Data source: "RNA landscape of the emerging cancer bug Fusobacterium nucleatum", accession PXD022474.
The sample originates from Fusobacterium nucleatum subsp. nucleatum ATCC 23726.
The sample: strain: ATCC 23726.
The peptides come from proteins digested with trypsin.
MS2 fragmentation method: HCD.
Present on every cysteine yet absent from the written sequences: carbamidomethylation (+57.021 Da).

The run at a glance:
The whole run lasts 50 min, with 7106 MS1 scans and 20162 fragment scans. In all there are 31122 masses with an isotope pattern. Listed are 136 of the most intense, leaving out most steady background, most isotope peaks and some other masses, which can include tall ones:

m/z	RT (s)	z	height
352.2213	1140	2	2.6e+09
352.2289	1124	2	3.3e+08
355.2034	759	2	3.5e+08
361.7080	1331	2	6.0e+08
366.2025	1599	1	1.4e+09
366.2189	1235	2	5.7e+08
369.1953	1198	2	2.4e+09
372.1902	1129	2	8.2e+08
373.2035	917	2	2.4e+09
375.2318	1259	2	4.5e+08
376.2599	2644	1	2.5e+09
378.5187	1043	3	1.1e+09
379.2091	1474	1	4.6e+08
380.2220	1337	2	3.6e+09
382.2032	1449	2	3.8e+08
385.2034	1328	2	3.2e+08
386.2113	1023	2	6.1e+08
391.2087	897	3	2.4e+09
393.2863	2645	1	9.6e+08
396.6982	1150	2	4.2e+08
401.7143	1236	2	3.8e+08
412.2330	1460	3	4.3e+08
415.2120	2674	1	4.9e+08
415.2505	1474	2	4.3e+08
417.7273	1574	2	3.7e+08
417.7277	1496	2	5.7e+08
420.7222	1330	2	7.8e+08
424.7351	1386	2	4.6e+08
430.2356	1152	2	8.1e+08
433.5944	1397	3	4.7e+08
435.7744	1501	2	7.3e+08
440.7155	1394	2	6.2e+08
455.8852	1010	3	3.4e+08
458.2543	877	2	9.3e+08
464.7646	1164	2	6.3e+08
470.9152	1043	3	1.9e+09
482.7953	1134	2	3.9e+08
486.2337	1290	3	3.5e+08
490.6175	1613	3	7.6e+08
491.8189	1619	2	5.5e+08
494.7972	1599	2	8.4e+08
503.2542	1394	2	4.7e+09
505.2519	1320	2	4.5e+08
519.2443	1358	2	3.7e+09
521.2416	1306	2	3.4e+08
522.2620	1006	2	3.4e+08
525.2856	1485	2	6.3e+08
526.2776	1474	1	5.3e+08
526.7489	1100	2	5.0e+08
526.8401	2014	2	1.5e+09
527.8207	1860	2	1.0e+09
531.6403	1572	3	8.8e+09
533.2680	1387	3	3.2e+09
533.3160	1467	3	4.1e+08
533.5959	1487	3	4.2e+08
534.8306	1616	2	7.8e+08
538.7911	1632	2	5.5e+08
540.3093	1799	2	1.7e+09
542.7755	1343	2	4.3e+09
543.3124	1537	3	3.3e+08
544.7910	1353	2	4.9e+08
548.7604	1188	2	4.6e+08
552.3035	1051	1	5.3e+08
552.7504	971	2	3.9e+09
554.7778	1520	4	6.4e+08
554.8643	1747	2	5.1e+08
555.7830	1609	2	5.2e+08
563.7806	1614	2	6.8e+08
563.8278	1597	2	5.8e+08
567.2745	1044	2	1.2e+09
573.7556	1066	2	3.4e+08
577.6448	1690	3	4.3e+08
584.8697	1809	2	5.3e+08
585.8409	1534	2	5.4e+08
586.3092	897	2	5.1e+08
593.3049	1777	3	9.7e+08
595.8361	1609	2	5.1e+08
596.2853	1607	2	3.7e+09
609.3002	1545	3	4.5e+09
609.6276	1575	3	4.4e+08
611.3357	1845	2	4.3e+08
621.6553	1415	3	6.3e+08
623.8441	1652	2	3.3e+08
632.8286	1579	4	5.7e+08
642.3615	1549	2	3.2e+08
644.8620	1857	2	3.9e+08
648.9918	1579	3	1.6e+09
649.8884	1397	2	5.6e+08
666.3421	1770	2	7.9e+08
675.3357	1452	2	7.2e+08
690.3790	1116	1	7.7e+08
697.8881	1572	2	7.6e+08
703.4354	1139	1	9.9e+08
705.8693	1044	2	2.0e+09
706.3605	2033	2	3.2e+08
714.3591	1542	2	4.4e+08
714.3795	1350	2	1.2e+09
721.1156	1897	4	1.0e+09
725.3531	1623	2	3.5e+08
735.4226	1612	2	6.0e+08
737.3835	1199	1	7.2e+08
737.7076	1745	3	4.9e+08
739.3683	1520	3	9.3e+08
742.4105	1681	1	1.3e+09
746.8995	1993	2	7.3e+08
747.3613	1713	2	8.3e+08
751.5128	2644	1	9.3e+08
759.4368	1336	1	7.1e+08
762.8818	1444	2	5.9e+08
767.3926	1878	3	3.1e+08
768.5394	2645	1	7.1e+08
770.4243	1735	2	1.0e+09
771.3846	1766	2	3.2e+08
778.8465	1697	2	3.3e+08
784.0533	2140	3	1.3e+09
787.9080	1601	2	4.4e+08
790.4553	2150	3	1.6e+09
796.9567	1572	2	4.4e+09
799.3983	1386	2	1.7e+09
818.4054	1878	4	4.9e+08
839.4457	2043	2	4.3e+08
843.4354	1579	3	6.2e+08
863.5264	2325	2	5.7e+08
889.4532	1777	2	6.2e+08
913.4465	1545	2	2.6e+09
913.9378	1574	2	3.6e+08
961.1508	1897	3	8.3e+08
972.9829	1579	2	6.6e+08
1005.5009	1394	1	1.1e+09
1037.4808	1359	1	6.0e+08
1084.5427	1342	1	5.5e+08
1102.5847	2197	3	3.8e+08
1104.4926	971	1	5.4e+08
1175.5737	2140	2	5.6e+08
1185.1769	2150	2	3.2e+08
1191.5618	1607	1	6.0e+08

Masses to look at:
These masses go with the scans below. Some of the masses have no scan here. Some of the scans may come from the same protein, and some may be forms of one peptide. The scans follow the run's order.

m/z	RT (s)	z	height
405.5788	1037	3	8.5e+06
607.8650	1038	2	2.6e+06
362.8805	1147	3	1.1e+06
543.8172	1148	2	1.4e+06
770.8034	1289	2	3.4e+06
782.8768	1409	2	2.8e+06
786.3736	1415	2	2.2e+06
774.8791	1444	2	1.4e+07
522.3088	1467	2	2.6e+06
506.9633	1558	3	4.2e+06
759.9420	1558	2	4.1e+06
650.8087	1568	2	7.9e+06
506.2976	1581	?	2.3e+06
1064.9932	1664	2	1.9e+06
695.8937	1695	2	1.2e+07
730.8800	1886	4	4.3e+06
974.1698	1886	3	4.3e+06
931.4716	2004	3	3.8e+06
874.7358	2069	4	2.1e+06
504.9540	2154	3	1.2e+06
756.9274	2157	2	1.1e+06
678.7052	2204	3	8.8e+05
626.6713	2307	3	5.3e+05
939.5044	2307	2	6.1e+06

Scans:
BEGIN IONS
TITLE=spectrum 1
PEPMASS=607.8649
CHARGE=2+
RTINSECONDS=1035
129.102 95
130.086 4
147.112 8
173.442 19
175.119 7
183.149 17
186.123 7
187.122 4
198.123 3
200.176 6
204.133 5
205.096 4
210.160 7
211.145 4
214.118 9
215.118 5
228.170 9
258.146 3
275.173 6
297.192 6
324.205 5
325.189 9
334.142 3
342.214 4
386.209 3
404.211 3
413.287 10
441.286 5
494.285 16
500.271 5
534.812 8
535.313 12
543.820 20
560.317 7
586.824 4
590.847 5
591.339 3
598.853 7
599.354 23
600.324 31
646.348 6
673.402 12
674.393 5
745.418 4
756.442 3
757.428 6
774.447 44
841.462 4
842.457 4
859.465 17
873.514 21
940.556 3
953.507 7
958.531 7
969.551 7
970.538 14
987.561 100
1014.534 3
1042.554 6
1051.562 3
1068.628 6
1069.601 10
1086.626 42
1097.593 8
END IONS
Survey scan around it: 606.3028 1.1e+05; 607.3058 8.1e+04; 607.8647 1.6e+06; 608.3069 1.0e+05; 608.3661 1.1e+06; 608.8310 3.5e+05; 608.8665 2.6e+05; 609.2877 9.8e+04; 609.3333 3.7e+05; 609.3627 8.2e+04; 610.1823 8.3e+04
Shortlist:
* KVNVTLRQEK, 98%
Source protein: Probable dual-specificity RNA methyltransferase RlmN (rlmN, Q8RFZ9)
Annotated peaks: 129.102: y1-H2O; 130.086: y1-NH3; 147.112: y1; 186.123: int. VN-CO; 200.176: a2; 210.160: b2-H2O; 211.145: b2-NH3; 214.118: int. VN; 228.170: b2; 258.146: y2-H2O; 324.205: b3-H2O; 325.189: b3-NH3; 342.214: b3; 386.209: y3-H2O; 404.211: y3; 413.287: a4; 441.286: b4; 494.285: y8(2+); 534.812: b9(2+); 535.313: y9-NH3(2+); 543.820: y9(2+); 560.317: y4; 598.853: prec-H2O(2+); 599.354: prec-NH3(2+); 673.402: y5; 756.442: y6-H2O; 757.428: y6-NH3; 774.447: y6; 873.514: y7; 969.551: y8-H2O; 970.538: y8-NH3; 987.561: y8; 1068.628: b9; 1069.601: y9-NH3; 1086.626: y9

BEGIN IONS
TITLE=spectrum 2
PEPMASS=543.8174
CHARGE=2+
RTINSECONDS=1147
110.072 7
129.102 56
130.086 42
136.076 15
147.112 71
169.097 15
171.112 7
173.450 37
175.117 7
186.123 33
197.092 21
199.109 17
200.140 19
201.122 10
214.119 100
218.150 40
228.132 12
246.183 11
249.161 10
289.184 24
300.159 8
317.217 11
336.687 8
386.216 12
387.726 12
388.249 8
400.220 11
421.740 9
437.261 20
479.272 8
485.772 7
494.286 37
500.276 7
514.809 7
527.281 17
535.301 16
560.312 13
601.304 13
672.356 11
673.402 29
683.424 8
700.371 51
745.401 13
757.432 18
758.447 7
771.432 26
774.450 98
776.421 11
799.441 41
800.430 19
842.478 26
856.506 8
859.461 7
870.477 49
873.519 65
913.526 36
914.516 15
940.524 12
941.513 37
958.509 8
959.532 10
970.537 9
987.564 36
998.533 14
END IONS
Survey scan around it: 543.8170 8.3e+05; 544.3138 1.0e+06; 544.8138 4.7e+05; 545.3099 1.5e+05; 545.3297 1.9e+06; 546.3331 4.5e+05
Compared with scan 1, this peptide measures about 128.10 Da lighter. Shared peaks include that scan's y1, y4, y5, y6, y7, y8 and y8(2+). Shifted by that mass: scan 1's b3 to 214.119 (b2 here), b9 to 940.524 (b8 here).
Shortlist:
* VNVTLRQEK, 99%
Source protein: Probable dual-specificity RNA methyltransferase RlmN (rlmN, Q8RFZ9)
Annotated peaks: 129.102: y1-H2O; 130.086: y1-NH3; 147.112: y1; 186.123: a2; 197.092: b2-NH3; 201.122: int. VT; 214.119: b2; 387.726: y6(2+); 437.261: y7(2+); 485.772: y8-NH3(2+); 494.286: y8(2+); 535.301: prec-NH3(2+); 560.312: y4; 673.402: y5; 683.424: b6; 757.432: y6-NH3; 774.450: y6; 856.506: y7-NH3; 873.519: y7; 940.524: b8; 970.537: y8-NH3; 987.564: y8

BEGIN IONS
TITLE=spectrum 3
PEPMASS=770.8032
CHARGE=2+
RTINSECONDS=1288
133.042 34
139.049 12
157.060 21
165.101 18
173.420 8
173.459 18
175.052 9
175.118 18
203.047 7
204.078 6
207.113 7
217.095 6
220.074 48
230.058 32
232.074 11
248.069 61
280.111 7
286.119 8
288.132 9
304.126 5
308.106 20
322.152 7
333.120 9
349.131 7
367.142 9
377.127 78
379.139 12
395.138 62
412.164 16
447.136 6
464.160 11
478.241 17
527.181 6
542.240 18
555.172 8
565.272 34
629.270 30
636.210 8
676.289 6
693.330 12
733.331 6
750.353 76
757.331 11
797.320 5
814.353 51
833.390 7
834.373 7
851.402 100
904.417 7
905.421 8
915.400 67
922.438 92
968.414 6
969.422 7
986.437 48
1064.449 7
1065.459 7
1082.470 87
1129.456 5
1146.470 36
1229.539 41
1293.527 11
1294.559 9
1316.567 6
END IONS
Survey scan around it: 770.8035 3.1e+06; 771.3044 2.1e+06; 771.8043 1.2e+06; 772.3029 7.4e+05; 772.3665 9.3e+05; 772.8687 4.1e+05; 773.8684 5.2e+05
Shortlist:
* CSFCATGQSGYM(+15.99)R, 99%
Source protein: Probable dual-specificity RNA methyltransferase RlmN (rlmN, Q8RFZ9)
Annotated peaks: 133.042: a1; 175.118: y1; 204.078: int. CA-CO; 220.074: a2; 230.058: b2-H2O; 232.074: int. CA; 248.069: b2; 280.111: int. FC-CO; 308.106: int. FC; 322.152: y2; 333.120: int. CAT; 367.142: a3; 377.127: b3-H2O; 395.138: b3; 478.241: y4-CH4SO; 542.240: y4; 555.172: b4; 565.272: y5-CH4SO; 629.270: y5; 693.330: y6-CH4SO; 750.353: y7-CH4SO; 757.331: y6; 797.320: y7-NH3; 814.353: y7; 851.402: y8-CH4SO; 915.400: y8; 922.438: y9-CH4SO; 968.414: y9-H2O; 969.422: y9-NH3; 986.437: y9; 1082.470: y10-CH4SO; 1146.470: y10; 1229.539: y11-CH4SO; 1293.527: y11; 1316.567: y12-CH4SO

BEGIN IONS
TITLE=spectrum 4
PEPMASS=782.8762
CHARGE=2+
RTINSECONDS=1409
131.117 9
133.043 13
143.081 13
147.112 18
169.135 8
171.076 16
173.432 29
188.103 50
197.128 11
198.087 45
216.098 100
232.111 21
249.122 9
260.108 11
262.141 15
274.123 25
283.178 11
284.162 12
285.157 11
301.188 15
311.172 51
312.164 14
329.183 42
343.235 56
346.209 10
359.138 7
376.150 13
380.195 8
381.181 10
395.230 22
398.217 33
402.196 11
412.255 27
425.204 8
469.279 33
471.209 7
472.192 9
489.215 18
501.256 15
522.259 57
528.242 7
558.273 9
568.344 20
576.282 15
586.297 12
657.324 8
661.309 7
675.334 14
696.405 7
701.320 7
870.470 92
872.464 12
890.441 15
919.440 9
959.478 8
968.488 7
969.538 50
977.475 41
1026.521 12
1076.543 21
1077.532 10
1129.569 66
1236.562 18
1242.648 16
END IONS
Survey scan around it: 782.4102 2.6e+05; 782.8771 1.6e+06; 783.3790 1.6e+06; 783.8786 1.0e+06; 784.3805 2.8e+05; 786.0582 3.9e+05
Shortlist: none found

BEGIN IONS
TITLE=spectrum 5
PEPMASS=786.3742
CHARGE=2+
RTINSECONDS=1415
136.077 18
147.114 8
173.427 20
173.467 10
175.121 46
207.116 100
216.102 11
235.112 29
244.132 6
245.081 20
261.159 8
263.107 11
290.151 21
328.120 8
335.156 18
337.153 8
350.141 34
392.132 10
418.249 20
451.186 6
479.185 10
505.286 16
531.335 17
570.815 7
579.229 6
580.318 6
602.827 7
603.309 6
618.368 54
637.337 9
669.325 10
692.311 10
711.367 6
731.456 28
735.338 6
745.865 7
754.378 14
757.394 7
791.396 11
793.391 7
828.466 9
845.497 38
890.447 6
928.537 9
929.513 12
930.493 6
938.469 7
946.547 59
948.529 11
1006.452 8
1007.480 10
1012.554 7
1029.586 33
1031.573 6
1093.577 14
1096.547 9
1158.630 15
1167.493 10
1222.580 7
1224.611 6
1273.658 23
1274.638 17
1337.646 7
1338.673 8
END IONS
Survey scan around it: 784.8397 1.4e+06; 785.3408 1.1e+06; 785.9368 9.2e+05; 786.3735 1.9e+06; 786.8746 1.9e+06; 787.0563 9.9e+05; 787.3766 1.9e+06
Shortlist:
* SFDEM(+15.99)TNLSLKDR, 99%
Source protein: Probable dual-specificity RNA methyltransferase RlmN (rlmN, Q8RFZ9)
Annotated peaks: 175.121: y1; 207.116: a2; 216.102: int. TN; 235.112: b2; 244.132: int. KD; 245.081: int. DE; 263.107: int. FD; 290.151: y2; 350.141: b3; 418.249: y3; 451.186: a4; 479.185: b4; 531.335: y4; 603.309: y10-NH3(2+); 618.368: y5; 637.337: y11-CH4SO(2+); 669.325: y11(2+); 731.456: y6; 828.466: y7-NH3; 845.497: y7; 928.537: y8-H2O; 929.513: y8-NH3; 946.547: y8; 1029.586: y9-CH4SO; 1093.577: y9; 1158.630: y10-CH4SO; 1273.658: y11-CH4SO; 1337.646: y11

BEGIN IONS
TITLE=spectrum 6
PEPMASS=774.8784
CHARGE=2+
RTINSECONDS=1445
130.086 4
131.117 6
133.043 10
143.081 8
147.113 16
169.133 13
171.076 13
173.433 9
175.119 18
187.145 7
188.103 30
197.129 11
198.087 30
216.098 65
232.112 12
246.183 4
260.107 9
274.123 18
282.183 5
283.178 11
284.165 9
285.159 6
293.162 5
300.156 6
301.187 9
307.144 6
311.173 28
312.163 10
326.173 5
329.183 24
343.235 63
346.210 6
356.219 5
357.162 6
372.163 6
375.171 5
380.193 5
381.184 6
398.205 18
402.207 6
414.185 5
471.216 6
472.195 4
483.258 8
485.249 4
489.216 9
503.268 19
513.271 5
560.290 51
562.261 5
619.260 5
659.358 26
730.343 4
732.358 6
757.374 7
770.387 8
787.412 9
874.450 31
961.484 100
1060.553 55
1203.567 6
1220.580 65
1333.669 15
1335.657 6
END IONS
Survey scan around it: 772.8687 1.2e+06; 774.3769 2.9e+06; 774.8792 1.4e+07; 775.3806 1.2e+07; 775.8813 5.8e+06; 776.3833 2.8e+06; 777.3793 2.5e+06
Shortlist:
* NTLCVSSQVGCPVK, 99%
Source protein: Probable dual-specificity RNA methyltransferase RlmN (rlmN, Q8RFZ9)
Annotated peaks: 130.086: y1-NH3; 133.043: imm C(cam); 147.113: y1; 169.133: int. PV-CO; 188.103: a2; 197.129: int. PV; 198.087: b2-H2O; 216.098: b2; 232.112: int. CV-CO; 246.183: y2; 260.107: int. CV; 274.123: int. LC; 285.159: int. QVG; 301.187: a3; 311.173: b3-H2O; 329.183: b3; 343.235: y3; 357.162: int. CPV; 375.171: int. TLC; 414.185: int. VGCP; 489.216: b4; 503.268: y4; 560.290: y5; 659.358: y6; 770.387: y7-NH3; 787.412: y7; 874.450: y8; 961.484: y9; 1060.553: y10; 1203.567: y11-NH3; 1220.580: y11; 1333.669: y12

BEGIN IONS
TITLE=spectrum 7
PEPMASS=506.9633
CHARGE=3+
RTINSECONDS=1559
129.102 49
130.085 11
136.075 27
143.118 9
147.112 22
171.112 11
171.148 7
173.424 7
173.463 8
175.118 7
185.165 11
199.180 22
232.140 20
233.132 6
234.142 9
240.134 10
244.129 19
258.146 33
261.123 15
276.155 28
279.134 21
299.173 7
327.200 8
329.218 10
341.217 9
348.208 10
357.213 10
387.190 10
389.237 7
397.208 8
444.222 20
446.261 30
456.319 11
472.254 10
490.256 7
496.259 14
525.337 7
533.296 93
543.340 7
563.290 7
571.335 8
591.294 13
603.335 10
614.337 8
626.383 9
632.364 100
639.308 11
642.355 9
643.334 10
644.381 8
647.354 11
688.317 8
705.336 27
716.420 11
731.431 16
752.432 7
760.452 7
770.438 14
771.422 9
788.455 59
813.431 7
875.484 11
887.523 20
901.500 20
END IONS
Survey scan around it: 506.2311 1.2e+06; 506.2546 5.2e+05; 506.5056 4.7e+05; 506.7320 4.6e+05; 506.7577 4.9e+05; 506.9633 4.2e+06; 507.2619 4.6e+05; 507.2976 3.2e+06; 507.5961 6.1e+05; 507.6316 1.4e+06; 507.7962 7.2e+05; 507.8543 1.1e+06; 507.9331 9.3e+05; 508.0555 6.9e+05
Shortlist:
* KITISTSGVVSGIEK, 99%
Source protein: Probable dual-specificity RNA methyltransferase RlmN (rlmN, Q8RFZ9)
Annotated peaks: 129.102: y1-H2O; 130.085: y1-NH3; 143.118: int. GI-CO; 147.112: y1; 171.112: int. GI; 244.129: int. SGV; 258.146: y2-H2O; 276.155: y2; 357.213: b7-H2O(2+); 387.190: int. SGIE; 389.237: y3; 446.261: y4; 456.319: b4; 525.337: b5-H2O; 533.296: y5; 626.383: b6-H2O; 632.364: y6; 731.431: b7; 770.438: b8-H2O; 771.422: b8-NH3; 788.455: b8; 875.484: y9; 887.523: b9

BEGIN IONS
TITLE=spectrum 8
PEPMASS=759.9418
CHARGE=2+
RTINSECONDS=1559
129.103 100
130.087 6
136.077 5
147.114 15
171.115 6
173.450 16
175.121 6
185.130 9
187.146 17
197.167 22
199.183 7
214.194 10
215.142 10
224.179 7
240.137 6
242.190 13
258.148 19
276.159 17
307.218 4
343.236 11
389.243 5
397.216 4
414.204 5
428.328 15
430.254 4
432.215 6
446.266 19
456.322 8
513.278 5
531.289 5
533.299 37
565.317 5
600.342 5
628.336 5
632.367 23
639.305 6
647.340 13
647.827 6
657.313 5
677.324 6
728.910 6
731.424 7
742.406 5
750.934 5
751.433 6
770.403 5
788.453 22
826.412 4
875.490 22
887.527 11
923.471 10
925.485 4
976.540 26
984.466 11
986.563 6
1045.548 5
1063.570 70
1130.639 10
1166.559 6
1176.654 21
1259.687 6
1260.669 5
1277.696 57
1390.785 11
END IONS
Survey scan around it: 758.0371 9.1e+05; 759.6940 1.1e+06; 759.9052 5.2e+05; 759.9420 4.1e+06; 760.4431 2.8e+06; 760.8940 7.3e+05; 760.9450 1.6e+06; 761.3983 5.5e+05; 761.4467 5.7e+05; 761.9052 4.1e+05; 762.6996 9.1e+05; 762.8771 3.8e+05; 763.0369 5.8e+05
Same neutral mass as scan 7, in a different charge state and at about the same time. The peaks in common include scan 7's b9, y1, y2, y3, y4, y5, y6 and y9.
Shortlist:
* KITISTSGVVSGIEK, 99%
Source protein: Probable dual-specificity RNA methyltransferase RlmN (rlmN, Q8RFZ9)
Annotated peaks: 129.103: y1-H2O; 130.087: y1-NH3; 147.114: y1; 171.115: int. GI; 187.146: int. IT-CO; 214.194: a2; 215.142: int. IT; 224.179: b2-H2O; 242.190: b2; 258.148: y2-H2O; 276.159: y2; 343.236: b3; 389.243: y3; 428.328: a4; 446.266: y4; 456.322: b4; 533.299: y5; 632.367: y6; 731.424: b7; 750.934: prec-H2O(2+); 751.433: prec-NH3(2+); 788.453: b8; 875.490: y9; 887.527: b9; 976.540: y10; 1045.548: y11-H2O; 1063.570: y11; 1130.639: b12; 1176.654: y12; 1259.687: y13-H2O; 1260.669: y13-NH3; 1277.696: y13; 1390.785: y14

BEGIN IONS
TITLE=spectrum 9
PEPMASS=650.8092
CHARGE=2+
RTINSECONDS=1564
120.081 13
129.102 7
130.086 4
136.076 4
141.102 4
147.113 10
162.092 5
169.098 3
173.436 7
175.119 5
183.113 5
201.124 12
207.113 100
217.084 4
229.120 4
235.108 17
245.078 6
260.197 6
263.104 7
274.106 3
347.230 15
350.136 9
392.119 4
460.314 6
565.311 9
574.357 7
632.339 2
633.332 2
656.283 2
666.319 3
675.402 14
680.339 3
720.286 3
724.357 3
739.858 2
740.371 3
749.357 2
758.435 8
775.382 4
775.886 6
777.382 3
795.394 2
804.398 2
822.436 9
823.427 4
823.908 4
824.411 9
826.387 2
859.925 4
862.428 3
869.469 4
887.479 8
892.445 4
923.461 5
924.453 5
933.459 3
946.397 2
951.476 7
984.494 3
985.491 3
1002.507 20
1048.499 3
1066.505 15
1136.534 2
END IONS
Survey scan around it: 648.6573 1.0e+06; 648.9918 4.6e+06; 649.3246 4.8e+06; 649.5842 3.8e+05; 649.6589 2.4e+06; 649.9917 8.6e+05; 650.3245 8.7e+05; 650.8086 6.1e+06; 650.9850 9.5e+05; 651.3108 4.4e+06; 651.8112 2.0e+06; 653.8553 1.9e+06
Compared with scan 5, this peptide measures about 271.13 Da lighter. The peaks in common include that scan's b2 and b3. Moved by the same mass: that scan's y3 to 147.113 (y1 here), y4 to 260.197 (y2 here), y5 to 347.230 (y3 here), y6 to 460.314 (y4 here), y7 to 574.357 (y5 here).
Shortlist:
* SFDEM(+15.99)TNLSLK, 99%
Source protein: Probable dual-specificity RNA methyltransferase RlmN (rlmN, Q8RFZ9)
Annotated peaks: 120.081: imm F; 129.102: y1-H2O; 130.086: y1-NH3; 147.113: y1; 183.113: int. LS-H2O; 201.124: int. LS; 207.113: a2; 217.084: int. DE-CO; 235.108: b2; 245.078: int. DE; 260.197: y2; 263.104: int. FD; 347.230: y3; 350.136: b3; 460.314: y4; 574.357: y5; 675.402: y6; 822.436: y7; 887.479: y8-CH4SO; 951.476: y8; 1002.507: y9-CH4SO; 1048.499: y9-H2O; 1066.505: y9

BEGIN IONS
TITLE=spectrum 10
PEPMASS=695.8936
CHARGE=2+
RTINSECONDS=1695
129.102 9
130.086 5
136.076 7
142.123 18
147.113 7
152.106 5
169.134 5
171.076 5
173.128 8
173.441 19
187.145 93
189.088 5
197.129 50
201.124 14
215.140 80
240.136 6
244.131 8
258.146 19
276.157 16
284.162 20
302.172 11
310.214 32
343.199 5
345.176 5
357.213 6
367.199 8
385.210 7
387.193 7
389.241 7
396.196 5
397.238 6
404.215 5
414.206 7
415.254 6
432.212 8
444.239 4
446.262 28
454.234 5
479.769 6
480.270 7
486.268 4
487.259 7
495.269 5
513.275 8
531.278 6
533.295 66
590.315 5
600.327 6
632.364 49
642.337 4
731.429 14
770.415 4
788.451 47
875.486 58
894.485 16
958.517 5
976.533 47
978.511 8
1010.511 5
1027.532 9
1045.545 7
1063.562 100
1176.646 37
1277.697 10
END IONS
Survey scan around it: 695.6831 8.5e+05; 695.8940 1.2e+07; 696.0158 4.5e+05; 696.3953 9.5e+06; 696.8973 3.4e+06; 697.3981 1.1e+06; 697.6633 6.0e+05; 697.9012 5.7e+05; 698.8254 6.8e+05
Compared with scan 7, the neutral mass is about 128.10 Da lighter. Recurring here: that scan's y1, y2, y3, y4, y5, y6 and y9.
Shortlist:
* ITISTSGVVSGIEK, 99%
Source protein: Probable dual-specificity RNA methyltransferase RlmN (rlmN, Q8RFZ9)
Annotated peaks: 129.102: y1-H2O; 130.086: y1-NH3; 147.113: y1; 171.076: int. ST-H2O; 173.128: int. IS-CO; 187.145: a2; 189.088: int. ST; 197.129: b2-H2O; 201.124: int. IS; 215.140: b2; 244.131: int. SGV; 258.146: y2-H2O; 276.157: y2; 284.162: int. TIS-H2O; 302.172: int. TIS; 310.214: b3-H2O; 343.199: int. SGVV; 345.176: int. TSGV; 357.213: y7-H2O(2+); 389.241: y3; 415.254: b4; 446.262: y4; 479.769: y10-H2O(2+); 533.295: y5; 632.364: y6; 731.429: y7; 788.451: y8; 875.486: y9; 958.517: y10-H2O; 976.533: y10; 1045.545: y11-H2O; 1063.562: y11; 1176.646: y12; 1277.697: y13

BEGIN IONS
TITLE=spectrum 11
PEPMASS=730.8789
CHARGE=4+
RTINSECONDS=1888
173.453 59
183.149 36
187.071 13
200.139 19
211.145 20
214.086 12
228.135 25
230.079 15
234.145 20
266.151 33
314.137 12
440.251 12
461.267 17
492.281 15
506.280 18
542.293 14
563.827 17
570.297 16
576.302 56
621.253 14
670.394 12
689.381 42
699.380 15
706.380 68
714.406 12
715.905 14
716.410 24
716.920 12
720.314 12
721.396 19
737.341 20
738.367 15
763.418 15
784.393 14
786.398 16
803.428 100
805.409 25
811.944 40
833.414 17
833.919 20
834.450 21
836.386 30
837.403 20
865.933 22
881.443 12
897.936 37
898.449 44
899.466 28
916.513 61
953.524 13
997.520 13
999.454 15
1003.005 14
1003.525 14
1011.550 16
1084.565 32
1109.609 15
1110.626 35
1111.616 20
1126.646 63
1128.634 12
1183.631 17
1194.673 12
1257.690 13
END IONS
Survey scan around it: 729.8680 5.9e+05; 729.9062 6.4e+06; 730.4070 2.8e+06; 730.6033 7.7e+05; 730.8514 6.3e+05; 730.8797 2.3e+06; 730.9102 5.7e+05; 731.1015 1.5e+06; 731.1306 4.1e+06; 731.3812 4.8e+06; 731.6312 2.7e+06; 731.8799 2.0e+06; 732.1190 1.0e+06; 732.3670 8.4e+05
Shortlist:
* KKGENLNNLVFM(+15.99)GM(+15.99)GEPLLNIDNLSK, 90%
Source protein: Probable dual-specificity RNA methyltransferase RlmN (rlmN, Q8RFZ9)
Annotated peaks: 234.145: y2; 461.267: y4; 506.280: b9(2+); 563.827: y10(2+); 576.302: y5; 670.394: b6; 689.381: y6; 786.398: y7-NH3; 803.428: y7; 833.414: b15(2+); 833.919: b15(2+) 13C; 881.443: b8-NH3; 897.936: b16(2+); 899.466: y8-NH3; 916.513: y8; 1003.005: b18(2+); 1011.550: b9; 1109.609: y10-NH3; 1110.626: b10; 1126.646: y10; 1257.690: b11

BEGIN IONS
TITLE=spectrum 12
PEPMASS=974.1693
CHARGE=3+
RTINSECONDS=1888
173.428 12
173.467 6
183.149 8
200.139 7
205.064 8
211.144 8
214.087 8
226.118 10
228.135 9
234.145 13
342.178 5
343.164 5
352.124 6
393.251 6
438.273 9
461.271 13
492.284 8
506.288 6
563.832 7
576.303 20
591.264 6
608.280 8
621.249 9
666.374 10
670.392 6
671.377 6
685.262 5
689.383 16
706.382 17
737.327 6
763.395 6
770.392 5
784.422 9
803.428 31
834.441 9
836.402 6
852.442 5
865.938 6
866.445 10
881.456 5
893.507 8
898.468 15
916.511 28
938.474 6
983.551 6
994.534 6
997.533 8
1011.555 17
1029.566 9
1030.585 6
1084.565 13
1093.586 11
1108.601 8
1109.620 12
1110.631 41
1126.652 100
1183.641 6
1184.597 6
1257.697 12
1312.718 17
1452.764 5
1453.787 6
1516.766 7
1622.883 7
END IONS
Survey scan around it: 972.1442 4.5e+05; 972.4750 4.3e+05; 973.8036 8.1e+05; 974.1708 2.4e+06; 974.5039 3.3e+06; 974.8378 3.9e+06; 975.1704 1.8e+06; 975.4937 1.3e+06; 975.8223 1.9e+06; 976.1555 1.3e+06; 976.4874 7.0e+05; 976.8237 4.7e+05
The same neutral mass as scan 11, at another charge and at about the same time. The peaks in common include scan 11's y2, y4, y5, y6, y7, y8, y10 and y10(2+).
Shortlist:
* KKGENLNNLVFM(+15.99)GM(+15.99)GEPLLNIDNLSK, 99%
Source protein: Probable dual-specificity RNA methyltransferase RlmN (rlmN, Q8RFZ9)
Annotated peaks: 183.149: int. PL-CO; 200.139: int. NL-CO; 205.064: int. M(+15.99)G; 211.144: int. PL; 228.135: int. NL; 234.145: y2; 342.178: int. NLN; 343.164: int. NID; 438.273: int. PLLN; 461.271: y4; 506.288: b9(2+); 563.832: y10(2+); 576.303: y5; 670.392: b6; 671.377: y6-H2O; 689.383: y6; 784.422: b7; 803.428: y7; 881.456: b8-NH3; 898.468: b8; 916.511: y8; 994.534: b9-NH3; 1011.555: b9; 1093.586: b10-NH3; 1109.620: y10-NH3; 1110.631: b10; 1126.652: y10; 1257.697: b11; 1312.718: y12; 1452.764: y14-CH4SO; 1516.766: y14

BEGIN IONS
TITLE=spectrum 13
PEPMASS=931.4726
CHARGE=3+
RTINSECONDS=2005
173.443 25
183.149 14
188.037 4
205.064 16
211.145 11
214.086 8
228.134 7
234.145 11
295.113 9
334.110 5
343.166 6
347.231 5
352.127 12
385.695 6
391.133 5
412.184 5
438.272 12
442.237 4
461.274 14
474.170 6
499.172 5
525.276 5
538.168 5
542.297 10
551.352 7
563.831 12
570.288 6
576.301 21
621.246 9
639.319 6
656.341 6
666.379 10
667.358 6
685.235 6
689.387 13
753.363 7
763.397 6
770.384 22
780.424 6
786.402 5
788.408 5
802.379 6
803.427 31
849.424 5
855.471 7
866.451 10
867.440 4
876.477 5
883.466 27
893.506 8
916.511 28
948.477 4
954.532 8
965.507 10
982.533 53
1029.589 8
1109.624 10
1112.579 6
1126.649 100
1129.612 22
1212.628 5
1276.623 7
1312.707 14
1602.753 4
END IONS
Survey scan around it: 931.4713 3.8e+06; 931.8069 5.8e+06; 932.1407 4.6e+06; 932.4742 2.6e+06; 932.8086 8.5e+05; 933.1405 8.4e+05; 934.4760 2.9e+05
Relative to scan 12, the neutral mass is about 128.09 Da lighter. Shared peaks include that scan's y4, y5, y6, y7, y8, y10, y10(2+) and y12. Moved by the same mass, divided by the ion's charge: scan 12's b6 to 542.297 (b5 here), b7 to 656.341 (b6 here), b8 to 770.384 (b7 here), b9 to 883.466 (b8 here), b9(2+) to 442.237 (b8(2+) here).
Shortlist:
* KGENLNNLVFM(+15.99)GM(+15.99)GEPLLNIDNLSK, 99%
Source protein: Probable dual-specificity RNA methyltransferase RlmN (rlmN, Q8RFZ9)
Annotated peaks: 183.149: int. PL-CO; 205.064: int. M(+15.99)G; 211.145: int. PL; 228.134: int. NL; 234.145: y2; 295.113: int. FM(+15.99); 334.110: int. M(+15.99)GE; 347.231: y3; 385.695: b7(2+); 391.133: int. GM(+15.99)GE; 412.184: b4-NH3; 438.272: int. PLLN; 442.237: b8(2+); 461.274: y4; 499.172: int. FM(+15.99)GM(+15.99); 542.297: b5; 563.831: y10(2+); 576.301: y5; 639.319: b6-NH3; 656.341: b6; 689.387: y6; 753.363: b7-NH3; 770.384: b7; 786.402: y7-NH3; 803.427: y7; 855.471: a8; 883.466: b8; 916.511: y8; 965.507: b9-NH3; 982.533: b9; 1029.589: y9; 1109.624: y10-NH3; 1112.579: b10-NH3; 1126.649: y10; 1129.612: b10; 1312.707: y12

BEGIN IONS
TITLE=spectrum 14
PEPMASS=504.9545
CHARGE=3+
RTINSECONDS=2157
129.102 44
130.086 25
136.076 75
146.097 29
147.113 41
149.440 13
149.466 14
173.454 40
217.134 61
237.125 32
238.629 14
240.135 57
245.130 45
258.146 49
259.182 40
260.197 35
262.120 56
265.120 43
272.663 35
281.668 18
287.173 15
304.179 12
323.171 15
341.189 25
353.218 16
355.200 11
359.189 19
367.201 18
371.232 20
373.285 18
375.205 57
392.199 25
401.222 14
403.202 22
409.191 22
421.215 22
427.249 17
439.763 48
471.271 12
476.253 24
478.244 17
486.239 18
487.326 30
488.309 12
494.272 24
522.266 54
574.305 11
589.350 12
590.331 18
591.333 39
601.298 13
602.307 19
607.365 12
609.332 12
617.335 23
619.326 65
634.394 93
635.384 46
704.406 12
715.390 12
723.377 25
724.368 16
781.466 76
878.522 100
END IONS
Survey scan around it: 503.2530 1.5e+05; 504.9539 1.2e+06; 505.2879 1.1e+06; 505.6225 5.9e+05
Shortlist:
* EKTYIPFFNLLK, 99%
Source protein: Probable dual-specificity RNA methyltransferase RlmN (rlmN, Q8RFZ9)
Annotated peaks: 129.102: y1-H2O; 130.086: y1-NH3; 136.076: imm Y; 147.113: y1; 240.135: b2-H2O; 258.146: b2; 260.197: y2; 359.189: b3; 373.285: y3; 375.205: int. FNL; 392.199: int. PFF; 409.191: int. FFN; 439.763: y7(2+); 487.326: y4; 617.335: b5-H2O; 619.326: int. PFFNL; 634.394: y5; 781.466: y6; 878.522: y7

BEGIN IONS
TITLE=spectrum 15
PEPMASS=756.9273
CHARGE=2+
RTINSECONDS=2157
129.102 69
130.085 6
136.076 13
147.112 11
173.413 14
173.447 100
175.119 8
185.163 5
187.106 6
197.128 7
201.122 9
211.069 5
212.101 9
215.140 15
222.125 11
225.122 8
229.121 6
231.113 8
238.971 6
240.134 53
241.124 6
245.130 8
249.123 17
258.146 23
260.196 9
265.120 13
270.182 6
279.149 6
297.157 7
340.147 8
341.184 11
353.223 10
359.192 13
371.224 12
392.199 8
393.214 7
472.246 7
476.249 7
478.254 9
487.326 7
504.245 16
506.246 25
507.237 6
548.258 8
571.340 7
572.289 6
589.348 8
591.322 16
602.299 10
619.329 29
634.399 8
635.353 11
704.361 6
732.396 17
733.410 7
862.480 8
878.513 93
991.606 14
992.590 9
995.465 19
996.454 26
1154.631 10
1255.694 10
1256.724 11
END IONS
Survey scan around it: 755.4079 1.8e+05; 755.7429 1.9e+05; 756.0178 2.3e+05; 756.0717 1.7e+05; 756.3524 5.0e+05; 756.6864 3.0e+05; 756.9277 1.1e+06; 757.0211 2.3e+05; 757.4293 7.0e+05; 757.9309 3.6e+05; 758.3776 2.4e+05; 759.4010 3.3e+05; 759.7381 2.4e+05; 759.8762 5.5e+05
The same neutral mass as scan 14, at another charge and at about the same time. The peaks in common include that scan's b2, b3, y1, y2, y4, y5 and y7.
Shortlist:
* EKTYIPFFNLLK, 99%
Source protein: Probable dual-specificity RNA methyltransferase RlmN (rlmN, Q8RFZ9)
Annotated peaks: 129.102: y1-H2O; 130.085: y1-NH3; 136.076: imm Y; 147.112: y1; 240.134: b2-H2O; 258.146: b2; 260.196: y2; 341.184: b3-H2O; 359.192: b3; 392.199: int. PFF; 393.214: int. KTY; 487.326: y4; 504.245: b4-H2O; 619.329: int. PFFNL; 634.399: y5; 732.396: b6; 878.513: y7; 991.606: y8; 1255.694: y10

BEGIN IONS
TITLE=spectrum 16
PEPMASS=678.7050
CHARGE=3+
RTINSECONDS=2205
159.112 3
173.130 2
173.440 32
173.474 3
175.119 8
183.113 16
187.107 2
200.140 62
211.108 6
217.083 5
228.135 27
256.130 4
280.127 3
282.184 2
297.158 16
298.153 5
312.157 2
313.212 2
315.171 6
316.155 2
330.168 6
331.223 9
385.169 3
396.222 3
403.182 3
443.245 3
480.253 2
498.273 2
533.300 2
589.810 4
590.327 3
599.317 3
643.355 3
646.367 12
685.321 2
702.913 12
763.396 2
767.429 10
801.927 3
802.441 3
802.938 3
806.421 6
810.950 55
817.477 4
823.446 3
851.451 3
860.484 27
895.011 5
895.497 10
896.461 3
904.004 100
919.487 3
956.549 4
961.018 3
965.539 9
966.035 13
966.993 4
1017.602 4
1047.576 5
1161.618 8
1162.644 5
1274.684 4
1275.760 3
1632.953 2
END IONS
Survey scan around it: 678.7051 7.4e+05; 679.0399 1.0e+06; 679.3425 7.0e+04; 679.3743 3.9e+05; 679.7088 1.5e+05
Shortlist:
* NLSVSEILNQIYTVERR, 99%
Source protein: Probable dual-specificity RNA methyltransferase RlmN (rlmN, Q8RFZ9)
Annotated peaks: 175.119: y1; 200.140: a2; 211.108: b2-NH3; 217.083: int. SE; 228.135: b2; 297.158: b3-H2O; 312.157: int. SEI-H2O; 313.212: y2-H2O; 315.171: b3; 316.155: int. VSE; 330.168: int. SEI; 331.223: y2; 396.222: b4-H2O; 443.245: y3-NH3; 589.810: y9(2+); 643.355: y5-NH3; 646.367: y10(2+); 702.913: y11(2+); 767.429: y12(2+); 801.927: y13-H2O(2+); 802.441: y13-NH3(2+); 802.938: y13-NH3(2+) 13C; 806.421: y6-NH3; 810.950: y13(2+); 823.446: y6; 851.451: y14-H2O(2+); 860.484: y14(2+); 895.011: y15-H2O(2+); 895.497: y15-NH3(2+); 904.004: y15(2+); 919.487: y7-NH3; 1047.576: y8-NH3; 1161.618: y9-NH3; 1274.684: y10-NH3

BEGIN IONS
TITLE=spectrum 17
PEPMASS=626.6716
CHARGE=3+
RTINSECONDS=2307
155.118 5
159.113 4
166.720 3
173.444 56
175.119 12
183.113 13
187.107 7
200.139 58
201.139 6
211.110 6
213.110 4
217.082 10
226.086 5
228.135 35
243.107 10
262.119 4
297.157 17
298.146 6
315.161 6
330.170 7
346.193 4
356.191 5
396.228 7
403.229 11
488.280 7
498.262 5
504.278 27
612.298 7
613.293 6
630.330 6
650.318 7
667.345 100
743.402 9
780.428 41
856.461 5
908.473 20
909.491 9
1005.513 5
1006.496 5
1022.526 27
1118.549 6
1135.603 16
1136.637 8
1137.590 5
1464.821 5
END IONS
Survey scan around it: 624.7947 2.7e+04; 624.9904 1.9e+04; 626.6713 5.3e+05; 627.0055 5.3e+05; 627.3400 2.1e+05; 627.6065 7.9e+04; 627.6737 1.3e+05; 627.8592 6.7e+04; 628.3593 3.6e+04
Compared with scan 16, this peptide measures about 156.10 Da lighter. Recurring here: scan 16's b2 and y1. Moved by the same mass: scan 16's y6 to 667.345 (y5 here).
Shortlist:
* NLSVSEILNQIYTVER, 99%
Source protein: Probable dual-specificity RNA methyltransferase RlmN (rlmN, Q8RFZ9)
Annotated peaks: 159.113: int. SV-CO; 175.119: y1; 187.107: int. SV; 200.139: a2; 211.110: b2-NH3; 217.082: int. SE; 228.135: b2; 243.107: int. NQ; 297.157: b3-H2O; 298.146: b3-NH3; 315.161: b3; 356.191: int. LNQ; 396.228: b4-H2O; 403.229: y3; 504.278: y4; 612.298: b6-H2O; 613.293: b6-NH3; 650.318: y5-NH3; 667.345: y5; 743.402: b7; 780.428: y6; 856.461: b8; 908.473: y7; 1005.513: y8-NH3; 1022.526: y8; 1135.603: y9

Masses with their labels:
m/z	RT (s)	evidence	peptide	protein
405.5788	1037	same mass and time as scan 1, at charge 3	KVNVTLRQEK	rlmN
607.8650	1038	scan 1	KVNVTLRQEK	rlmN
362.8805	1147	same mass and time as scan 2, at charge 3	VNVTLRQEK	rlmN
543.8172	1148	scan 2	VNVTLRQEK	rlmN
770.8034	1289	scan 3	CSFCATGQSGYM(+15.99)R	rlmN
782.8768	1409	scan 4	unknown	-
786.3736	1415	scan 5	SFDEM(+15.99)TNLSLKDR	rlmN
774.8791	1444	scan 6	NTLCVSSQVGCPVK	rlmN
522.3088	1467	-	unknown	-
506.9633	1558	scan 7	KITISTSGVVSGIEK	rlmN
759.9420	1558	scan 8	KITISTSGVVSGIEK	rlmN
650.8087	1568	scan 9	SFDEM(+15.99)TNLSLK	rlmN
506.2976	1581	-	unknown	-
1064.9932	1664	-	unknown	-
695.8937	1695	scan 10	ITISTSGVVSGIEK	rlmN
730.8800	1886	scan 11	KKGENLNNLVFM(+15.99)GM(+15.99)GEPLLNIDNLSK	rlmN
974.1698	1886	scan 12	KKGENLNNLVFM(+15.99)GM(+15.99)GEPLLNIDNLSK	rlmN
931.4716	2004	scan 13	KGENLNNLVFM(+15.99)GM(+15.99)GEPLLNIDNLSK	rlmN
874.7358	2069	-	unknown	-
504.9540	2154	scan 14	EKTYIPFFNLLK	rlmN
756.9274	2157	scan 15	EKTYIPFFNLLK	rlmN
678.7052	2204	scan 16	NLSVSEILNQIYTVERR	rlmN
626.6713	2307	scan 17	NLSVSEILNQIYTVER	rlmN
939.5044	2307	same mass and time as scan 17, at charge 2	NLSVSEILNQIYTVER	rlmN

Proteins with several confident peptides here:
- Scans 1, 2, 3, 5, 6, 7, 8, 9, 10, 11, 12, 13, 14, 15, 16 and 17: 13 peptides of Probable dual-specificity RNA methyltransferase RlmN (rlmN, Q8RFZ9). These scans cover residues 44-56, 61-72, 111-154, 157-182, 199-213 and 329-338 of its 358 residues.